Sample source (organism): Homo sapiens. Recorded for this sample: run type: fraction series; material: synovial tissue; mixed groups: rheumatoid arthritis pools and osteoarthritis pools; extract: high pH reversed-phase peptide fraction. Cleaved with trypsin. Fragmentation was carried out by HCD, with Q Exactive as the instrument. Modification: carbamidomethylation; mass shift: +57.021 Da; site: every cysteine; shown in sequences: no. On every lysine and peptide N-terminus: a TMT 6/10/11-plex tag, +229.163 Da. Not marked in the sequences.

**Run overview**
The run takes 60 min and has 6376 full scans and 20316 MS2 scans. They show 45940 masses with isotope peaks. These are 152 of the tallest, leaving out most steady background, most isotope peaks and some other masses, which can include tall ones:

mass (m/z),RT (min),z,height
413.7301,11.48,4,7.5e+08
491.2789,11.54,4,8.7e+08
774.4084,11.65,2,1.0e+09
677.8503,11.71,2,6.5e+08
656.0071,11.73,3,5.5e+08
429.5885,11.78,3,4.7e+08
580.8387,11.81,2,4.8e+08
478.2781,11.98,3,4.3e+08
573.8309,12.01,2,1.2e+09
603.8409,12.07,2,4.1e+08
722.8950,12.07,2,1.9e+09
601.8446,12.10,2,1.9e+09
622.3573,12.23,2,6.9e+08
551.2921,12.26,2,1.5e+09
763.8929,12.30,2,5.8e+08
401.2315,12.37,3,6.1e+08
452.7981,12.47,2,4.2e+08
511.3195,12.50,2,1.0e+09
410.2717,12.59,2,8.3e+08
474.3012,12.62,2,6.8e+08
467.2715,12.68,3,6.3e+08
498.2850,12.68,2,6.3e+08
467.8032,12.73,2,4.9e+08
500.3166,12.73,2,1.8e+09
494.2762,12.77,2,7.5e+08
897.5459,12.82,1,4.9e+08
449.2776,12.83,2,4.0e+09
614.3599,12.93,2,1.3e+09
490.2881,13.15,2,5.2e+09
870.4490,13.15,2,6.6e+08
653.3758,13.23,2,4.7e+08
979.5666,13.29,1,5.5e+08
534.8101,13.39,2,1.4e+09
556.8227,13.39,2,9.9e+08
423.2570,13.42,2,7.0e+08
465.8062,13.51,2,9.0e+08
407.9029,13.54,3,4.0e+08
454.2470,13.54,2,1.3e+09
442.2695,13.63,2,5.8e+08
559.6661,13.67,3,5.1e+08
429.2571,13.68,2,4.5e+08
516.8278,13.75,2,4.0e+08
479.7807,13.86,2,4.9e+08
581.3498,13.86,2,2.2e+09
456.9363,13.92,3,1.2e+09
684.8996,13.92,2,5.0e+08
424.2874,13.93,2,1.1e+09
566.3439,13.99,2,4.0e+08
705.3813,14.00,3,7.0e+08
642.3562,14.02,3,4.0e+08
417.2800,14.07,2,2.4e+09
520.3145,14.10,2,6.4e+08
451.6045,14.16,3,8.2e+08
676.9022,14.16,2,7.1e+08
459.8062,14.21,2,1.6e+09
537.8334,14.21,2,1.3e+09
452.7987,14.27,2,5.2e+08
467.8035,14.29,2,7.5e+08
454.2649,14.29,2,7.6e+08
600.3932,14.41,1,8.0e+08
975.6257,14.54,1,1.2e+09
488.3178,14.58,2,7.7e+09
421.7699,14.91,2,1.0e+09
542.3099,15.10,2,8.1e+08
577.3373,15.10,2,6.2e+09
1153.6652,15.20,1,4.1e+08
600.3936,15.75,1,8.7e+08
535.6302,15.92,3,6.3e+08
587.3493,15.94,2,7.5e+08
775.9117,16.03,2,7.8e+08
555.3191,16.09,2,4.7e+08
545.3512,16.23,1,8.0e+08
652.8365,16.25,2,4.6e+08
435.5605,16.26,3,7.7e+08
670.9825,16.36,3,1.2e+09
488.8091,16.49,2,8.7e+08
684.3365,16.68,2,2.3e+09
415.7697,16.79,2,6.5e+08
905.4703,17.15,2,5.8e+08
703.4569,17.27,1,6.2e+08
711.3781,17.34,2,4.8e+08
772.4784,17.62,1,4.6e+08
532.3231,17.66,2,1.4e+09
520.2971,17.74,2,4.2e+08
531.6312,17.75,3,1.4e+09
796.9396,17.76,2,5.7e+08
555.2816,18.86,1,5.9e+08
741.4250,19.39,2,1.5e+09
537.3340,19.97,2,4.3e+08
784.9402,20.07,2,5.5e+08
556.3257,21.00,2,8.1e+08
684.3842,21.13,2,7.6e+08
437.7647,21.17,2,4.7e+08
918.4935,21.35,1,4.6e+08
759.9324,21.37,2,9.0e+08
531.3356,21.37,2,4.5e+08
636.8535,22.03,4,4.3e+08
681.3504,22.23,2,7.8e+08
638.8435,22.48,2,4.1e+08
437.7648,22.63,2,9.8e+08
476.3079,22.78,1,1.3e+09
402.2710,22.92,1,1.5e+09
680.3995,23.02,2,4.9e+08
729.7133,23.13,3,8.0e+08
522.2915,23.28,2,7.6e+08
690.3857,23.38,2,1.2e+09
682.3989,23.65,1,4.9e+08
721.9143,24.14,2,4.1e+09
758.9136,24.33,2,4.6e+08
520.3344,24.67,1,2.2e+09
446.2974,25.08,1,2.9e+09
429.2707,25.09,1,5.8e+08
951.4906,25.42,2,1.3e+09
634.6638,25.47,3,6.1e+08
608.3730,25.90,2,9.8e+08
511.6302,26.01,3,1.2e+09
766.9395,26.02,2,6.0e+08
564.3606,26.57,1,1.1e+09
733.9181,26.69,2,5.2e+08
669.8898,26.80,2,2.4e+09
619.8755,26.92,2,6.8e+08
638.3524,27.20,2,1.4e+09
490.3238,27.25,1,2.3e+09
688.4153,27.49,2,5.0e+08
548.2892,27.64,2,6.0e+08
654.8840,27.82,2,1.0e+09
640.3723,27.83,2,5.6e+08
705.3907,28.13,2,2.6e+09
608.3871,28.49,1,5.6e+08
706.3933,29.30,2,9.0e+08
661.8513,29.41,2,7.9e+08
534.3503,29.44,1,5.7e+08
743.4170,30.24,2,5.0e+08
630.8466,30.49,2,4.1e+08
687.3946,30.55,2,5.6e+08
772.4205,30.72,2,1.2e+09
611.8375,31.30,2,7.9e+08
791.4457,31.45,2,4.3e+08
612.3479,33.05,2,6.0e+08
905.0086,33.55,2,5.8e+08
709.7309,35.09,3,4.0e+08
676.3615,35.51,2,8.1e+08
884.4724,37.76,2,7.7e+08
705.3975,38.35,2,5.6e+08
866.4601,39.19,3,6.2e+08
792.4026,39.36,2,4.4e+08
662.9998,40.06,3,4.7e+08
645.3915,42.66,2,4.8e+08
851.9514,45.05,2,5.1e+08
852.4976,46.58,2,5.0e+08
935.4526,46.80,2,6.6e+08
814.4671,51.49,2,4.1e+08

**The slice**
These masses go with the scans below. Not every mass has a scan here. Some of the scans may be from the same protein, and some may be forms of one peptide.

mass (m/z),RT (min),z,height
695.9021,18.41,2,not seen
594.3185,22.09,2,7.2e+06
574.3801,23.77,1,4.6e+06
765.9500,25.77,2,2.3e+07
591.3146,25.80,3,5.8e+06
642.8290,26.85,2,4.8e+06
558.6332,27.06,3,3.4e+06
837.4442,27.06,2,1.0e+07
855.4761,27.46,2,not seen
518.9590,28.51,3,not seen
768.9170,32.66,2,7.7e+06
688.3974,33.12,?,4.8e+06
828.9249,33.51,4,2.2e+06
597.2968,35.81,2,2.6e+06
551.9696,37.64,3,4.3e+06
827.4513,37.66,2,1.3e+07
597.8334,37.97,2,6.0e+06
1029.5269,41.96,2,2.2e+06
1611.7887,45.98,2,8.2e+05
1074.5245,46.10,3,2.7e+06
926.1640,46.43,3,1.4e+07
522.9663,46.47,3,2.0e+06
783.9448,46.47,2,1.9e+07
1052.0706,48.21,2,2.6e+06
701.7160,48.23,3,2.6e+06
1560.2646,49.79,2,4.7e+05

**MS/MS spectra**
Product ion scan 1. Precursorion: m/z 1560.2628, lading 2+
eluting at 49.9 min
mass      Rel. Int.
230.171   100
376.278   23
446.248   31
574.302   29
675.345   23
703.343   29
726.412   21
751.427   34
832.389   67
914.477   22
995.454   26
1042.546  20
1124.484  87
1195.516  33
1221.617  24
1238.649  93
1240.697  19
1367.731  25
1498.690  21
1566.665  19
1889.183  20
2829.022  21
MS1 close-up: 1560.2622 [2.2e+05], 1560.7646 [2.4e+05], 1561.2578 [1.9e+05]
Marked peaks: 376.28 y1+; 751.43 y4+; 914.48 y5+; 1042.55 y6+; 1238.65 y8+; 1367.73 y9+; 446.25 b2+; 574.30 b3+; 703.34 b4+; 832.39 b5+; 995.45 b6+; 1124.48 b7+; 1195.52 b8+; 675.35 a4+; 230.17 intact tag
Match: SEQEEYEAEGIAWEPVQYFNNK picked at isotope +1 [almost certain]

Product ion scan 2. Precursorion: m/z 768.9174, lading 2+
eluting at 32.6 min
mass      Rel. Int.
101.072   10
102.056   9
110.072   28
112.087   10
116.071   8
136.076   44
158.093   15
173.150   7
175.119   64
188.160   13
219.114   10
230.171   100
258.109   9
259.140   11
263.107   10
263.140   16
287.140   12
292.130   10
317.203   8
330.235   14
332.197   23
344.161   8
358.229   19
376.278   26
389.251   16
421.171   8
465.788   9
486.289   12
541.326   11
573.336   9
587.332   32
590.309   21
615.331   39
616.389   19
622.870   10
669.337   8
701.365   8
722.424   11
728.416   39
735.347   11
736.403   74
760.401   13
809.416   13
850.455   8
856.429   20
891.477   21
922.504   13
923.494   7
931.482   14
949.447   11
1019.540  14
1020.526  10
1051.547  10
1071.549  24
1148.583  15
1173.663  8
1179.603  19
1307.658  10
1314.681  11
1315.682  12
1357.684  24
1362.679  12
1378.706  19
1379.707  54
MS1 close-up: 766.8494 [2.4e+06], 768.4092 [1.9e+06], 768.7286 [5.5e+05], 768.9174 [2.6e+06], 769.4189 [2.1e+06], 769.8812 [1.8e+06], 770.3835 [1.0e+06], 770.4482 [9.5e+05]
Marked peaks: 175.12 y1+; 389.25 y3+; 809.42 y6+; 922.50 y7+; 1051.55 y8+; 1179.60 y9+; 590.31 y9++; 358.23 b1+; 486.29 b2+; 615.33 b3+; 728.42 b4+; 891.48 b5+; 1019.54 b6+; 1148.58 b7+; 158.09 y1-NH3+; 259.14 y2-NH3+; 330.24 a1+; 587.33 a3+; 760.40 precursor-NH3++; 421.17 YQE internal; 101.07 Imm-Q; 102.06 Imm-E; 112.09 Imm-R-NH3; 136.08 Imm-Y; 230.17 intact tag
Match: QQEIYQELTR [almost certain]

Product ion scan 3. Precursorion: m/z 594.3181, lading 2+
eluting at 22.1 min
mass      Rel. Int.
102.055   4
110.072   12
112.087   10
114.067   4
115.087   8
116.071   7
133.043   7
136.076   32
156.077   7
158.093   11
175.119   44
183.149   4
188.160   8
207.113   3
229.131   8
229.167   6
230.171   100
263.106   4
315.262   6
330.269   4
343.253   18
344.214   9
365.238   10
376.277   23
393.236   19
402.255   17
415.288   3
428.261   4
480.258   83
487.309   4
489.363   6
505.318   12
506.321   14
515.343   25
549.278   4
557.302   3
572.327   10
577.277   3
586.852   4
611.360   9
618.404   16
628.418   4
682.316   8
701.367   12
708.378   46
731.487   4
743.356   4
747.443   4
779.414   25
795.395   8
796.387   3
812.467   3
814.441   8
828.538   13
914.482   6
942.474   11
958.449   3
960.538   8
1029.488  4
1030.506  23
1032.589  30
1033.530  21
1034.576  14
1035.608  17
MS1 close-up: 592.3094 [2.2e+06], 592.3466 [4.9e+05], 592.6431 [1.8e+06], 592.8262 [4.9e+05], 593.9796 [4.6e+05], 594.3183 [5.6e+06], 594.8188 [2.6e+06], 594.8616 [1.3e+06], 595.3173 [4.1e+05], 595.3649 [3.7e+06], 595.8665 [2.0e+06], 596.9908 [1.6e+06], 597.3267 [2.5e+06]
Marked peaks: 175.12 y1+; 480.26 y4+; 682.32 y6+; 795.40 y7+; 393.24 b1+; 506.32 b2+; 708.38 b4+; 779.41 b5+; 942.47 b6+; 158.09 y1-NH3+; 229.13 y2-NH3+; 365.24 a1+; 914.48 a6+; 112.09 Imm-R-NH3; 136.08 Imm-Y; 230.17 intact tag
Match: YLSN[Deamidated]AYAR [almost certain]

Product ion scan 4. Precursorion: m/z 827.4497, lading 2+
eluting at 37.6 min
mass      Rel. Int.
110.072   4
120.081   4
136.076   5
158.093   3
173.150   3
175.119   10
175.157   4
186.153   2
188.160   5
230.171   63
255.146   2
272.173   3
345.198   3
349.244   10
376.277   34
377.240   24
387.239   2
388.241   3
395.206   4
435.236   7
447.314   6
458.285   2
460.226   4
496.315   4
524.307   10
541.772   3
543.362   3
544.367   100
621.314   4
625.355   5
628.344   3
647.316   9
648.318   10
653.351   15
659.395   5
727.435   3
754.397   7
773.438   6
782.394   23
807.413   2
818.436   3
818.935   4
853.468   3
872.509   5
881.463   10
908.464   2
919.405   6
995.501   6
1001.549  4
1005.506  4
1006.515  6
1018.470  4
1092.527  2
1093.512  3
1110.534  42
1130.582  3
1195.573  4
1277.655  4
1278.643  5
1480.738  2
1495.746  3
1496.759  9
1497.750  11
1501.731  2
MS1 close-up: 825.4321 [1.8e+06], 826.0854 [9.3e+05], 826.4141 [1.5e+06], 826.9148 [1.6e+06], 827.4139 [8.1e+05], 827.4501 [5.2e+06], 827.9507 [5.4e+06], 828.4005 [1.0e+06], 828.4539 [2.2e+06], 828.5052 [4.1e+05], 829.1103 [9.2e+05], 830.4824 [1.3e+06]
Marked peaks: 376.28 y1+; 447.31 y2+; 544.37 y3+; 659.40 y4+; 773.44 y5+; 872.51 y6+; 1001.55 y7+; 1130.58 y8+; 1277.66 y9+; 377.24 b1+; 524.31 b2+; 653.35 b3+; 782.39 b4+; 881.46 b5+; 995.50 b6+; 1110.53 b7+; 1092.53 b7-H2O+; 1093.51 b7-NH3+; 349.24 a1+; 496.32 a2+; 625.36 a3+; 754.40 a4+; 853.47 a5+; 818.94 precursor-NH3++; 120.08 Imm-F; 230.17 intact tag
Match: FFEEVNDPAK [almost certain]
Looks chimeric with: FEDGVLDPDYPR [z=2] - 175.12 y1+; 272.17 y2+; 435.24 y3+; 621.31 b3+; 647.32 y5+; 1005.51 b7+

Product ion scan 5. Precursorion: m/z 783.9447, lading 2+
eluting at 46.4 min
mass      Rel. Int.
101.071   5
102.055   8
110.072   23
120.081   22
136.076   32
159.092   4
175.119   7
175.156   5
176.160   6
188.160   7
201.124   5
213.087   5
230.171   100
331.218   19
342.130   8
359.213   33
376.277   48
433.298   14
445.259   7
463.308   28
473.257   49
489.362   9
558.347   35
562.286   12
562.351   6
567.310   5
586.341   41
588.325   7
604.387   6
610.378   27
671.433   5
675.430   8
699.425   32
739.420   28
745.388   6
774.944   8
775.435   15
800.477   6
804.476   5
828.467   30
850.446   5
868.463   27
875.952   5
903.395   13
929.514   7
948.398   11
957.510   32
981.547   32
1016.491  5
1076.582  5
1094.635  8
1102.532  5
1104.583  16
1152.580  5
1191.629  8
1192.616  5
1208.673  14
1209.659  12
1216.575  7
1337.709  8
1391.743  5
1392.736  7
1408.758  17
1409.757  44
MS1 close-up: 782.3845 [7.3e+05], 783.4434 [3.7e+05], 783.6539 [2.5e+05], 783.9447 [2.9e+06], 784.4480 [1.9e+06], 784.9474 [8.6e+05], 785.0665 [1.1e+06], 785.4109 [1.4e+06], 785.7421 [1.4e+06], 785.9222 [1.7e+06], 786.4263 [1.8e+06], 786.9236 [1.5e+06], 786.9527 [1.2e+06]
Marked peaks: 376.28 y1+; 463.31 y2+; 610.38 y3+; 739.42 y4+; 868.46 y5+; 981.55 y6+; 1094.64 y7+; 1208.67 y8+; 359.21 b1+; 473.26 b2+; 586.34 b3+; 699.43 b4+; 828.47 b5+; 957.51 b6+; 1104.58 b7+; 850.45 y5-H2O+; 331.22 a1+; 445.26 a2+; 558.35 a3+; 671.43 a4+; 800.48 a5+; 929.51 a6+; 1076.58 a7+; 774.94 precursor-H2O++; 775.44 precursor-NH3++; 102.06 Imm-E; 120.08 Imm-F; 230.17 intact tag
Match: ENILEEFSK [almost certain]

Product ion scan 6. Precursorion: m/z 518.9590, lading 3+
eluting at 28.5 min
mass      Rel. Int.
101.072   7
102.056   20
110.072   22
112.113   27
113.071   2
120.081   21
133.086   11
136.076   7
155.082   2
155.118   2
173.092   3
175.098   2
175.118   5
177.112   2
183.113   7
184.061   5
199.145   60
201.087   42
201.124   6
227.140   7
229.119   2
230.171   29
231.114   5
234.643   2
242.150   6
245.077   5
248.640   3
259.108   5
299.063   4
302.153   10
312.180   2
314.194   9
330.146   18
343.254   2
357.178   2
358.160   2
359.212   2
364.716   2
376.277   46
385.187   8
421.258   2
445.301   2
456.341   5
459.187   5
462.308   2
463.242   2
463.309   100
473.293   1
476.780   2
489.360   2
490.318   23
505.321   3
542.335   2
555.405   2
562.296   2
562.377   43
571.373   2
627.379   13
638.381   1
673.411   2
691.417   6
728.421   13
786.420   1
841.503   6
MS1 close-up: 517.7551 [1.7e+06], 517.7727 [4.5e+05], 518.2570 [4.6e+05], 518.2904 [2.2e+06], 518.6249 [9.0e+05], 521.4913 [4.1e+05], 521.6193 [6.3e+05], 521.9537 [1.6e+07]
Marked peaks: 376.28 y1+; 490.32 y2+; 627.38 y3+; 314.19 y3++; 728.42 y4+; 364.72 y4++; 343.25 b1+; 473.29 y2-NH3+; 102.06 Imm-E; 110.07 Imm-H; 230.17 intact tag
Match: LSHMETHNK [highly likely]

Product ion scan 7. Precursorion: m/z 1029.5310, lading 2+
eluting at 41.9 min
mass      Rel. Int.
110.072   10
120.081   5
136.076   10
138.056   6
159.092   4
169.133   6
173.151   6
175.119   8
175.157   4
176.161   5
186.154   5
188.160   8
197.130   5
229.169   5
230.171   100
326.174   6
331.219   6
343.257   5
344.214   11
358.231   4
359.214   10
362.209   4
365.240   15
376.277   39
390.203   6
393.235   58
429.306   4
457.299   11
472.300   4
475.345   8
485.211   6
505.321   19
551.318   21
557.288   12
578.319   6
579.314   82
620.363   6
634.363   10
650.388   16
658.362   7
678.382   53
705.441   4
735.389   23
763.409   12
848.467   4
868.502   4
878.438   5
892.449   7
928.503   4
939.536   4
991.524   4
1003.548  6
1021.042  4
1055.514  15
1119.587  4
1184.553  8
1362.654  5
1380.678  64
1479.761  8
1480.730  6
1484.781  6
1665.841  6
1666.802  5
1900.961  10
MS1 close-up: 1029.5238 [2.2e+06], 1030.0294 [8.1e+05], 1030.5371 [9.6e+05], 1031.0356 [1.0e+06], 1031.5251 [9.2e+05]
Marked peaks: 376.28 y1+; 505.32 y2+; 634.36 y3+; 763.41 y4+; 892.45 y5+; 1055.51 y6+; 1184.55 y7+; 1380.68 y9+; 393.24 b1+; 579.31 b2+; 678.38 b3+; 1003.55 b6+; 365.24 a1+; 551.32 a2+; 650.39 a3+; 169.13 VP-CO internal; 197.13 VP internal; 326.17 PVE internal; 136.08 Imm-Y; 159.09 Imm-W; 230.17 intact tag
Match: YWVPVEYEEEEK [almost certain]

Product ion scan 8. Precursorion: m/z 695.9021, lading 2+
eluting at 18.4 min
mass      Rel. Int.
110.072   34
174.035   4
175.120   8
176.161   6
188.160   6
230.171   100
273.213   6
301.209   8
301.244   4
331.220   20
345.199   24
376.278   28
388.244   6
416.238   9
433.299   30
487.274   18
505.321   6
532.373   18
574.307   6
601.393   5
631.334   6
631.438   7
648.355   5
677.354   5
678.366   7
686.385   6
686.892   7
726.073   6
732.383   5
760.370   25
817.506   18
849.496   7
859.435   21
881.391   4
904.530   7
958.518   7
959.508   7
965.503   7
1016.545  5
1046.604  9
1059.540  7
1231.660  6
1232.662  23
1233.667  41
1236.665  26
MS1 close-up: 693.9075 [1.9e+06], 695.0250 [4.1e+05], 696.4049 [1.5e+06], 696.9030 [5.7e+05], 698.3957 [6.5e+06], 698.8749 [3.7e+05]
Marked peaks: 376.28 y1+; 433.30 y2+; 532.37 y3+; 631.44 y4+; 817.51 y6+; 904.53 y7+; 1046.60 y9+; 345.20 b1+; 416.24 b2+; 487.27 b3+; 574.31 b4+; 631.33 b5+; 760.37 b6+; 859.44 b7+; 958.52 b8+; 388.24 a2+; 686.89 precursor-H2O++; 230.17 intact tag
Match: DAASGEVVGK [almost certain]

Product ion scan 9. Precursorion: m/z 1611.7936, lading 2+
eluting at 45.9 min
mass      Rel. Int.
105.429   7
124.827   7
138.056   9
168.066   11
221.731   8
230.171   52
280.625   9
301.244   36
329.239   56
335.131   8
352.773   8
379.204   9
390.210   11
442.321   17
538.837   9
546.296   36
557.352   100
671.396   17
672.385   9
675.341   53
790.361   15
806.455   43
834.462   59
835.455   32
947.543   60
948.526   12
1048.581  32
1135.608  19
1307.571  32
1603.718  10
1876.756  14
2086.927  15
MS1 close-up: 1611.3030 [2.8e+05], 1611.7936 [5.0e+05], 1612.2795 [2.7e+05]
Marked peaks: 390.21 y3+; 546.30 y5+; 675.34 y6+; 790.36 y7+; 1307.57 y12+; 2086.93 y19+; 329.24 b1+; 442.32 b2+; 557.35 b3+; 671.40 b4+; 834.46 b5+; 947.54 b6+; 1048.58 b7+; 1135.61 b8+; 301.24 a1+; 806.46 a5+; 230.17 intact tag
Match: VLDNYLTSPLPEEVDETSAEDEGVSQR picked at isotope +1 [almost certain]

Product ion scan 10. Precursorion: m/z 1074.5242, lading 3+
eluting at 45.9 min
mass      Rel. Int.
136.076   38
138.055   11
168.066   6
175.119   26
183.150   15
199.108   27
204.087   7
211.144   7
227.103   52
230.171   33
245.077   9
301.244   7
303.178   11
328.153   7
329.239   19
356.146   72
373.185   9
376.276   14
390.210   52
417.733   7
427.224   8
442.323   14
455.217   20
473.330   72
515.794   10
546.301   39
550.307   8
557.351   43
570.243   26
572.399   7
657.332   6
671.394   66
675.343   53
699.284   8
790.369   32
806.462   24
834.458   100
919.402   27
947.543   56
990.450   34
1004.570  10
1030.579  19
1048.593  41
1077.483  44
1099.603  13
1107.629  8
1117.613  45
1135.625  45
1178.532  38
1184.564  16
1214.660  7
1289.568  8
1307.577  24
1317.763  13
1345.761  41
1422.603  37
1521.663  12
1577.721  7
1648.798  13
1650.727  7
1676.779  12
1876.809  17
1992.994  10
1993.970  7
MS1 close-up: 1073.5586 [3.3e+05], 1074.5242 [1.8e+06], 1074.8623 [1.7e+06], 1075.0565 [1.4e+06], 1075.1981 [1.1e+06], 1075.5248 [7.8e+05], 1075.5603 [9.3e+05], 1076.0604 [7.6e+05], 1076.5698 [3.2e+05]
Marked peaks: 175.12 y1+; 303.18 y2+; 390.21 y3+; 546.30 y5+; 675.34 y6+; 790.37 y7+; 990.45 y9+; 1077.48 y10+; 1178.53 y11+; 1307.58 y12+; 1422.60 y13+; 1521.66 y14+; 1650.73 y15+; 1876.81 y17+; 329.24 b1+; 442.32 b2+; 557.35 b3+; 671.39 b4+; 834.46 b5+; 947.54 b6+; 1048.59 b7+; 1135.63 b8+; 1345.76 b10+; 373.19 y3-NH3+; 657.33 y6-H2O+; 1289.57 y12-H2O+; 1030.58 b7-H2O+; 1117.61 b8-H2O+; 1214.66 b9-H2O+; 301.24 a1+; 806.46 a5+; 1107.63 a8+; 1317.76 a10+; 183.15 PL-CO internal; 199.11 PE-CO internal; 211.14 PL internal; 227.10 PE internal; 245.08 DE internal; 356.15 PEE internal; 455.22 PEEV internal; 570.24 PEEVD internal; 699.28 PEEVDE internal; 136.08 Imm-Y; 230.17 intact tag
Match: VLDNYLTSPLPEEVDETSAEDEGVSQR [almost certain]

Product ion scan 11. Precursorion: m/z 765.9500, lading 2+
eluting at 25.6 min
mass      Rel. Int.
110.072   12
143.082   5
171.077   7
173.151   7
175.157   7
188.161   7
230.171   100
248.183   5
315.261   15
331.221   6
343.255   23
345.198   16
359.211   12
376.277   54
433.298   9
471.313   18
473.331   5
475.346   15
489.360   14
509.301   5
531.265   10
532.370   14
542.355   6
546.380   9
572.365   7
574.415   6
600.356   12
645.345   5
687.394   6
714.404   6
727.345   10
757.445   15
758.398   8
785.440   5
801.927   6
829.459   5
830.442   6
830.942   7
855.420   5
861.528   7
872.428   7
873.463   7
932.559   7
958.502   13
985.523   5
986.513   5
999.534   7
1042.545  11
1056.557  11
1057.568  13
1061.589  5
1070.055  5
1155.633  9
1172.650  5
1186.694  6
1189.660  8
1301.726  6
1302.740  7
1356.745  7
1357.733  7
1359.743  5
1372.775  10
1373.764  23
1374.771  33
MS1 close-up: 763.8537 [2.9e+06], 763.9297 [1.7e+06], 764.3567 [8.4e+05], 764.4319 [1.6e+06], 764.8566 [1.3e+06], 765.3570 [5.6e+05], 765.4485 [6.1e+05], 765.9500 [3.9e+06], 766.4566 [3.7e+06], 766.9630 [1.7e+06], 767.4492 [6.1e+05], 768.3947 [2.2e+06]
Marked peaks: 376.28 y1+; 489.36 y2+; 343.26 b1+; 471.31 b2+; 542.36 b3+; 1042.55 b8+; 1155.63 b9+; 315.26 a1+; 757.45 precursor-NH3++; 230.17 intact tag
Match: LQAANAEDIK [almost certain]

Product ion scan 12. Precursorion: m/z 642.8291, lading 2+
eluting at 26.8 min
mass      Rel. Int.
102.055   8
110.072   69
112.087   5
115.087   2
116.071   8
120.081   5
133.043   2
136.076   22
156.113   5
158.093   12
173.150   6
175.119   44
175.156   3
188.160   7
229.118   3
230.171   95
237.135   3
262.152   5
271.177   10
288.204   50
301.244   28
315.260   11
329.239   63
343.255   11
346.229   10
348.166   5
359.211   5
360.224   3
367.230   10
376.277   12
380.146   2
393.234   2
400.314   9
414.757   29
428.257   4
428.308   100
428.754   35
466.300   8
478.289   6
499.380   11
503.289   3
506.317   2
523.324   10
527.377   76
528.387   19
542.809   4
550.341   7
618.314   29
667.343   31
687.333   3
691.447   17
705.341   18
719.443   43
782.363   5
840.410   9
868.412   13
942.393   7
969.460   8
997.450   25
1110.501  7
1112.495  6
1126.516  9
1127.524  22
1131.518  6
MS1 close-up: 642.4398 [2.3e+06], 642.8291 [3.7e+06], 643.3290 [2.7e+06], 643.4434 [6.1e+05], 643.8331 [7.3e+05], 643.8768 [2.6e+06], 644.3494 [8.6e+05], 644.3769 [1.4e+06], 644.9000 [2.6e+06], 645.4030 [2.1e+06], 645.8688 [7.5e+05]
Marked peaks: 175.12 y1+; 288.20 y2+; 667.34 y5+; 782.36 y6+; 942.39 y7+; 343.26 b1+; 503.29 b2+; 618.31 b3+; 705.34 b4+; 868.41 b5+; 997.45 b6+; 158.09 y1-NH3+; 271.18 y2-NH3+; 687.33 b4-H2O+; 315.26 a1+; 840.41 a5+; 969.46 a6+; 380.15 SYE internal; 102.06 Imm-E; 112.09 Imm-R-NH3; 133.04 Imm-C(cam); 136.08 Imm-Y; 230.17 intact tag
Match: LCDSYEIR [almost certain]

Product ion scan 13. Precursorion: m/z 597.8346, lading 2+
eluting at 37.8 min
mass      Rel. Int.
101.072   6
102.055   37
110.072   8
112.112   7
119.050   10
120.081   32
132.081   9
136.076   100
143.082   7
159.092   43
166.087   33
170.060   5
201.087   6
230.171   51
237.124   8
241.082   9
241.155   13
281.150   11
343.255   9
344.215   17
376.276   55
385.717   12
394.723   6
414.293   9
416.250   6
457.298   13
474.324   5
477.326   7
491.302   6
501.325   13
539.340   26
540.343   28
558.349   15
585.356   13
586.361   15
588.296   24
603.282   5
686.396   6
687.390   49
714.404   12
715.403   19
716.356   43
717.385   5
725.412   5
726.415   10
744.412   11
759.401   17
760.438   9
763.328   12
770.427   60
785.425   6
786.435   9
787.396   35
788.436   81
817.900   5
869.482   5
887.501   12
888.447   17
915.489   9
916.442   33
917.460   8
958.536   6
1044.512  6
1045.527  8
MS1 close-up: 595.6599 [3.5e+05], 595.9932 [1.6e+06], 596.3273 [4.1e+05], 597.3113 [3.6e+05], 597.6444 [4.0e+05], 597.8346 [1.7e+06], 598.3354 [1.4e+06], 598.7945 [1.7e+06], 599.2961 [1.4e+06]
Marked peaks: 166.09 y1+; 237.12 y2+; 343.26 b1+; 414.29 b2+; 501.33 b3+; 558.35 b4+; 687.39 b5+; 788.44 b6+; 887.50 b7+; 958.54 b8+; 770.43 b6-H2O+; 760.44 a6+; 102.06 Imm-E; 120.08 Imm-F; 230.17 intact tag
Match: LASGETVAAF [almost certain]

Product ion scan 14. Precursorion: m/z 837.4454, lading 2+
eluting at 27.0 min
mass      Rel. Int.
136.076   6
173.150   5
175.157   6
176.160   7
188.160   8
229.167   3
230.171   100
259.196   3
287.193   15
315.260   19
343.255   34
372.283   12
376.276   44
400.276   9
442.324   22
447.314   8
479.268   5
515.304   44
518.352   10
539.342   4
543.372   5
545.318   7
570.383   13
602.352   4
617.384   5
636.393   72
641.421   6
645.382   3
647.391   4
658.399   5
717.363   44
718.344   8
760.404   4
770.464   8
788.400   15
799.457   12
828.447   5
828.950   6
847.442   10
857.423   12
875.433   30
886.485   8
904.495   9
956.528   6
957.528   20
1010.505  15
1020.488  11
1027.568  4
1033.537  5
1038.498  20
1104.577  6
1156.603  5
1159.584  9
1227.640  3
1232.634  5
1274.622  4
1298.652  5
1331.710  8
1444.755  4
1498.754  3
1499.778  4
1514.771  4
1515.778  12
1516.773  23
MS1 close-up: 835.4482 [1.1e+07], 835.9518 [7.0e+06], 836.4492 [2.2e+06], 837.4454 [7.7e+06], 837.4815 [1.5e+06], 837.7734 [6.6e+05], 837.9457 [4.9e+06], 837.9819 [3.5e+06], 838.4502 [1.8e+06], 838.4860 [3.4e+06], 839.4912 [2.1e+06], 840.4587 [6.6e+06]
Marked peaks: 376.28 y1+; 539.34 y2+; 636.39 y3+; 799.46 y4+; 886.49 y5+; 957.53 y6+; 479.27 y6++; 1159.58 y8+; 1274.62 y9+; 287.19 b1+; 400.28 b2+; 515.30 b3+; 717.36 b5+; 788.40 b6+; 875.43 b7+; 1038.50 b8+; 857.42 b7-H2O+; 1020.49 b8-H2O+; 259.20 a1+; 372.28 a2+; 760.40 a6+; 847.44 a7+; 1010.51 a8+; 828.45 precursor-H2O++; 136.08 Imm-Y; 230.17 intact tag; 828.95 precursor-H2O++ iso1
Match: GIDSDASYPYK [almost certain]

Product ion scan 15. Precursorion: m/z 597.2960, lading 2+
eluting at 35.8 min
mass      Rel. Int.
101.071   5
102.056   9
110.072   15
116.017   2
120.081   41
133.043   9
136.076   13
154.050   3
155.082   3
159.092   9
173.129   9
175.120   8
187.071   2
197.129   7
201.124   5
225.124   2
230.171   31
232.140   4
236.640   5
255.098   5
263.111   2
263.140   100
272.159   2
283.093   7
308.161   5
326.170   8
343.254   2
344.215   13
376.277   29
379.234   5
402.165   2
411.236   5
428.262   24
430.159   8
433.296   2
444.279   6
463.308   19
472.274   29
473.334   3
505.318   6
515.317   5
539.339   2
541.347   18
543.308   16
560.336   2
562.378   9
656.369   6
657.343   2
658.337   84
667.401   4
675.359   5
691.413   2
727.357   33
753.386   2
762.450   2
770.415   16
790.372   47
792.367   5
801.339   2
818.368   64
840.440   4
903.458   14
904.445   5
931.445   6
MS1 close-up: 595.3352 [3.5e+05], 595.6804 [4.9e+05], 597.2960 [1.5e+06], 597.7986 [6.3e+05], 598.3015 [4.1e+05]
Marked peaks: 263.14 y2+; 344.22 b1+; 472.27 b2+; 543.31 b3+; 658.34 b4+; 818.37 b5+; 931.45 b6+; 801.34 b5-NH3+; 444.28 a2+; 515.32 a3+; 790.37 a5+; 903.46 a6+; 187.07 AD internal; 101.07 Imm-Q; 120.08 Imm-F; 133.04 Imm-C(cam); 230.17 intact tag
Match: NQADCIPF [almost certain]

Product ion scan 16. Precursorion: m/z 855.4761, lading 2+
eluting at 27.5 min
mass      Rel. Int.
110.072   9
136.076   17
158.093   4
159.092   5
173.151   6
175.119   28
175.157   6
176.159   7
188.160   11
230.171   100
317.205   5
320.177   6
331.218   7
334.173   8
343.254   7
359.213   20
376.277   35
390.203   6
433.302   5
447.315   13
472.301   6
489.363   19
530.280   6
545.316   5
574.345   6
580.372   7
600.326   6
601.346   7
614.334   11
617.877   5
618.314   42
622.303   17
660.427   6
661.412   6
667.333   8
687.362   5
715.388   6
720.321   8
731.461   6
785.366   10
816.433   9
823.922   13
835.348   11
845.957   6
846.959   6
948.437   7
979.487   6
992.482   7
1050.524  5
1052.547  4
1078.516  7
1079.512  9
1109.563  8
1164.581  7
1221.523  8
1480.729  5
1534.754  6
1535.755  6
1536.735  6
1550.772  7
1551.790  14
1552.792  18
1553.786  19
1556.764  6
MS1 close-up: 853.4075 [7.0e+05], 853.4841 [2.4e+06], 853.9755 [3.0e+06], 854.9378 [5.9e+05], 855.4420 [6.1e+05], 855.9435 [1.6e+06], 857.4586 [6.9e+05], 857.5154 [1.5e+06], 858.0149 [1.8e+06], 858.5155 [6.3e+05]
Marked peaks: 376.28 y1+; 447.32 y2+; 660.43 y4+; 731.46 y5+; 359.21 b1+; 472.30 b2+; 601.35 b3+; 715.39 b4+; 816.43 b5+; 979.49 b6+; 1050.52 b7+; 1164.58 b8+; 331.22 a1+; 846.96 precursor-NH3++; 136.08 Imm-Y; 230.17 intact tag
Match: EIENTYANVAK [almost certain]

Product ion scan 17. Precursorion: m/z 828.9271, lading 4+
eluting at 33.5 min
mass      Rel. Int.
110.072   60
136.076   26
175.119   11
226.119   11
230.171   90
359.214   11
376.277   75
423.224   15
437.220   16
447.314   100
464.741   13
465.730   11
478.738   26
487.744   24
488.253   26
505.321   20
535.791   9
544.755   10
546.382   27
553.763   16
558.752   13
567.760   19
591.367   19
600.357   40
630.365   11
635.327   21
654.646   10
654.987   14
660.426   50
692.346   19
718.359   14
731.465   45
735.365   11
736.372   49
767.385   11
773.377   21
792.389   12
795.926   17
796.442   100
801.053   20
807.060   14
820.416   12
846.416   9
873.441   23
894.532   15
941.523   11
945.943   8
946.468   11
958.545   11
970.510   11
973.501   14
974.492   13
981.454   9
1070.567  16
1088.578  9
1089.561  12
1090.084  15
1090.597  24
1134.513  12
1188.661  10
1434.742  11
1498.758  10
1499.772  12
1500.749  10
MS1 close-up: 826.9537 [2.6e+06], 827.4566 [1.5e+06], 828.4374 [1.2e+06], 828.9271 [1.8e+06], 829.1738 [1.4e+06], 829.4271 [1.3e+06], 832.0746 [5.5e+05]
Compared with scan 16, the neutral mass is about 1602.74 Da heavier. Shared peaks include scan 16's b1+, y1+, y2+, y4+ and y5+.
Marked peaks: 376.28 y1+; 447.31 y2+; 546.38 y3+; 660.43 y4+; 731.47 y5+; 894.53 y6+; 1090.08 y15++; 359.21 b1+; 488.25 b2+; 635.33 b3+; 736.37 b4+; 873.44 b5+; 437.22 b5++; 974.49 b6+; 487.74 b6++; 1134.51 b7+; 567.76 b7++; 654.65 b12+++; 692.35 b13+++; 735.37 b14+++; 773.38 b15+++; 807.06 b16+++; 718.36 b4-H2O+; 478.74 b6-H2O++; 558.75 b7-H2O++; 941.52 PEDKEI internal; 110.07 Imm-H; 136.08 Imm-Y; 230.17 intact tag
Match: EEFTHTCPEDKEIENTYANVAK [almost certain]

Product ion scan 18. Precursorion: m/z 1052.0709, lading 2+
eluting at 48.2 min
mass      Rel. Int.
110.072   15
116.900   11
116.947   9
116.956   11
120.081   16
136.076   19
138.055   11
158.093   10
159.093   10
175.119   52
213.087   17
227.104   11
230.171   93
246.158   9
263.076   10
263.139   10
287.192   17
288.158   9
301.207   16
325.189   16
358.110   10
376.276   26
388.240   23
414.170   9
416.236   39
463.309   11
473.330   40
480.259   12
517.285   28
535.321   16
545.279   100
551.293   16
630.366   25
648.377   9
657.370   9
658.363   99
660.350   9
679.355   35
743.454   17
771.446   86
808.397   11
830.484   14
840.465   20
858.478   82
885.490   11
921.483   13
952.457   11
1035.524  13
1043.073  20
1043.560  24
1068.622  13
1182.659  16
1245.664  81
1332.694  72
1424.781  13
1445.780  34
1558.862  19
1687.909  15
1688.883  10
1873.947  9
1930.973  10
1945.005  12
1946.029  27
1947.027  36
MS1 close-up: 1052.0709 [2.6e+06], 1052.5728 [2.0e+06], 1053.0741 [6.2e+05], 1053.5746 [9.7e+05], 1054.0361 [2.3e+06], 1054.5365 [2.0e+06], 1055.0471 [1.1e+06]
Marked peaks: 175.12 y1+; 246.16 y2+; 480.26 y4+; 551.29 y5+; 679.36 y6+; 808.40 y7+; 921.48 y8+; 1035.52 y9+; 1245.66 y11+; 1332.69 y12+; 1445.78 y13+; 1558.86 y14+; 1687.91 y15+; 287.19 b1+; 416.24 b2+; 545.28 b3+; 658.36 b4+; 771.45 b5+; 858.48 b6+; 1068.62 b8+; 1182.66 b9+; 1424.78 b11+; 158.09 y1-NH3+; 840.47 b6-H2O+; 388.24 a2+; 517.29 a3+; 630.37 a4+; 743.45 a5+; 830.48 a6+; 1043.07 precursor-H2O++; 1043.56 precursor-NH3++; 325.19 PLN internal; 136.08 Imm-Y; 230.17 intact tag
Match: GEELLSPLNLEQAAYAR [almost certain]

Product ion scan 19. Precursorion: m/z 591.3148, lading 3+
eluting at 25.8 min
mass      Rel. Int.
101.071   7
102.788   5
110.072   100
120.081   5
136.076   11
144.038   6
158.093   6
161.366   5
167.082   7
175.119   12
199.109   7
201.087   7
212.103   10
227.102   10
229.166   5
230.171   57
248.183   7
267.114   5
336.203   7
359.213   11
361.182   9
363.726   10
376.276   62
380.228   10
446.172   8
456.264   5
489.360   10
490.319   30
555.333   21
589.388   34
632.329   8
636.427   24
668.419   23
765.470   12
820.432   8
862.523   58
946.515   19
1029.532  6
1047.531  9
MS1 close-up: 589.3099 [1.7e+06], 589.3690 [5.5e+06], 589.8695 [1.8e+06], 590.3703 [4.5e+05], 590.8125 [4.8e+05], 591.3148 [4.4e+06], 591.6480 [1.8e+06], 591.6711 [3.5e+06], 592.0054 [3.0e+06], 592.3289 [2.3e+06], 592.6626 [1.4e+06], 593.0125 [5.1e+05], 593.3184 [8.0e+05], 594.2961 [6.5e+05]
Marked peaks: none
Match: unassigned

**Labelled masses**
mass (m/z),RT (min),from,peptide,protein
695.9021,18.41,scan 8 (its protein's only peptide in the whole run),DAASGEVVGK,THOP1 (rests on one peptide)
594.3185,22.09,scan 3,YLSN[Deamidated]AYAR,CLIC1
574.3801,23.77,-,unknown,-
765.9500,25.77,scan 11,LQAANAEDIK,NUCB1
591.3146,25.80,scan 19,unknown,-
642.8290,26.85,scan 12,LCDSYEIR,HNRNPR
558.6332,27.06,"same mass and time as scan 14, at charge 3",GIDSDASYPYK,CTSS
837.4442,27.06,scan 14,GIDSDASYPYK,CTSS
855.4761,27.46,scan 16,EIENTYANVAK,CLIC2
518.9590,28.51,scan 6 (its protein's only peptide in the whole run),LSHMETHNK,B4GALNT3 (rests on one peptide)
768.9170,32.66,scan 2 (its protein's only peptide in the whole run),QQEIYQELTR,CD209 (rests on one peptide)
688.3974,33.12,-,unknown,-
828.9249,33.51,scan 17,EEFTHTCPEDKEIENTYANVAK,CLIC2
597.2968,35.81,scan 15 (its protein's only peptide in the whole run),NQADCIPF,MPO (rests on one peptide)
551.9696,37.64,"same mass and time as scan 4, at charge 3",FFEEVNDPAK,ACADVL
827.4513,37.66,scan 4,FFEEVNDPAK,ACADVL
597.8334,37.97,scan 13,LASGETVAAF,ACADVL
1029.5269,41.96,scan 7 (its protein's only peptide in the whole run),YWVPVEYEEEEK,FLII (rests on one peptide)
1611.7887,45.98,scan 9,VLDNYLTSPLPEEVDETSAEDEGVSQR picked at isotope +1,CLIC1
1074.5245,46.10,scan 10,VLDNYLTSPLPEEVDETSAEDEGVSQR,CLIC1
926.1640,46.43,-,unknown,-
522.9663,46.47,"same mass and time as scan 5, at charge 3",ENILEEFSK,HNRNPR
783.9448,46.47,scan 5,ENILEEFSK,HNRNPR
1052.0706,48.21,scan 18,GEELLSPLNLEQAAYAR,MYO1C
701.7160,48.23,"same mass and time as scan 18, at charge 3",GEELLSPLNLEQAAYAR,MYO1C
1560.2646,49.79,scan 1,SEQEEYEAEGIAWEPVQYFNNK picked at isotope +1,MYO1C

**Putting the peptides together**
- Scans 1 and 18: 2 peptides of Unconventional myosin-Ic (MYO1C, O00159). These scans cover residues 362-378 and 456-477 of its 1063 residues.
- Scans 3, 9 and 10: 2 peptides of Chloride intracellular channel protein 1 (CLIC1, O00299). These scans cover residues 139-165 and 209-216 of its 241 residues.
- Scans 4 and 13: 2 peptides of Very long-chain specific acyl-CoA dehydrogenase, mitochondrial (ACADVL, P49748). These scans cover residues 112-121 and 205-214 of its 655 residues.
- Scans 5 and 12: 2 peptides of Heterogeneous nuclear ribonucleoprotein R (HNRNPR, O43390). These scans cover residues 225-232 and 260-268 of its 633 residues.
- Scans 16 and 17: 2 peptides of Chloride intracellular channel protein 2 (CLIC2, O15247). These scans cover residues 223-244 of its 247 residues.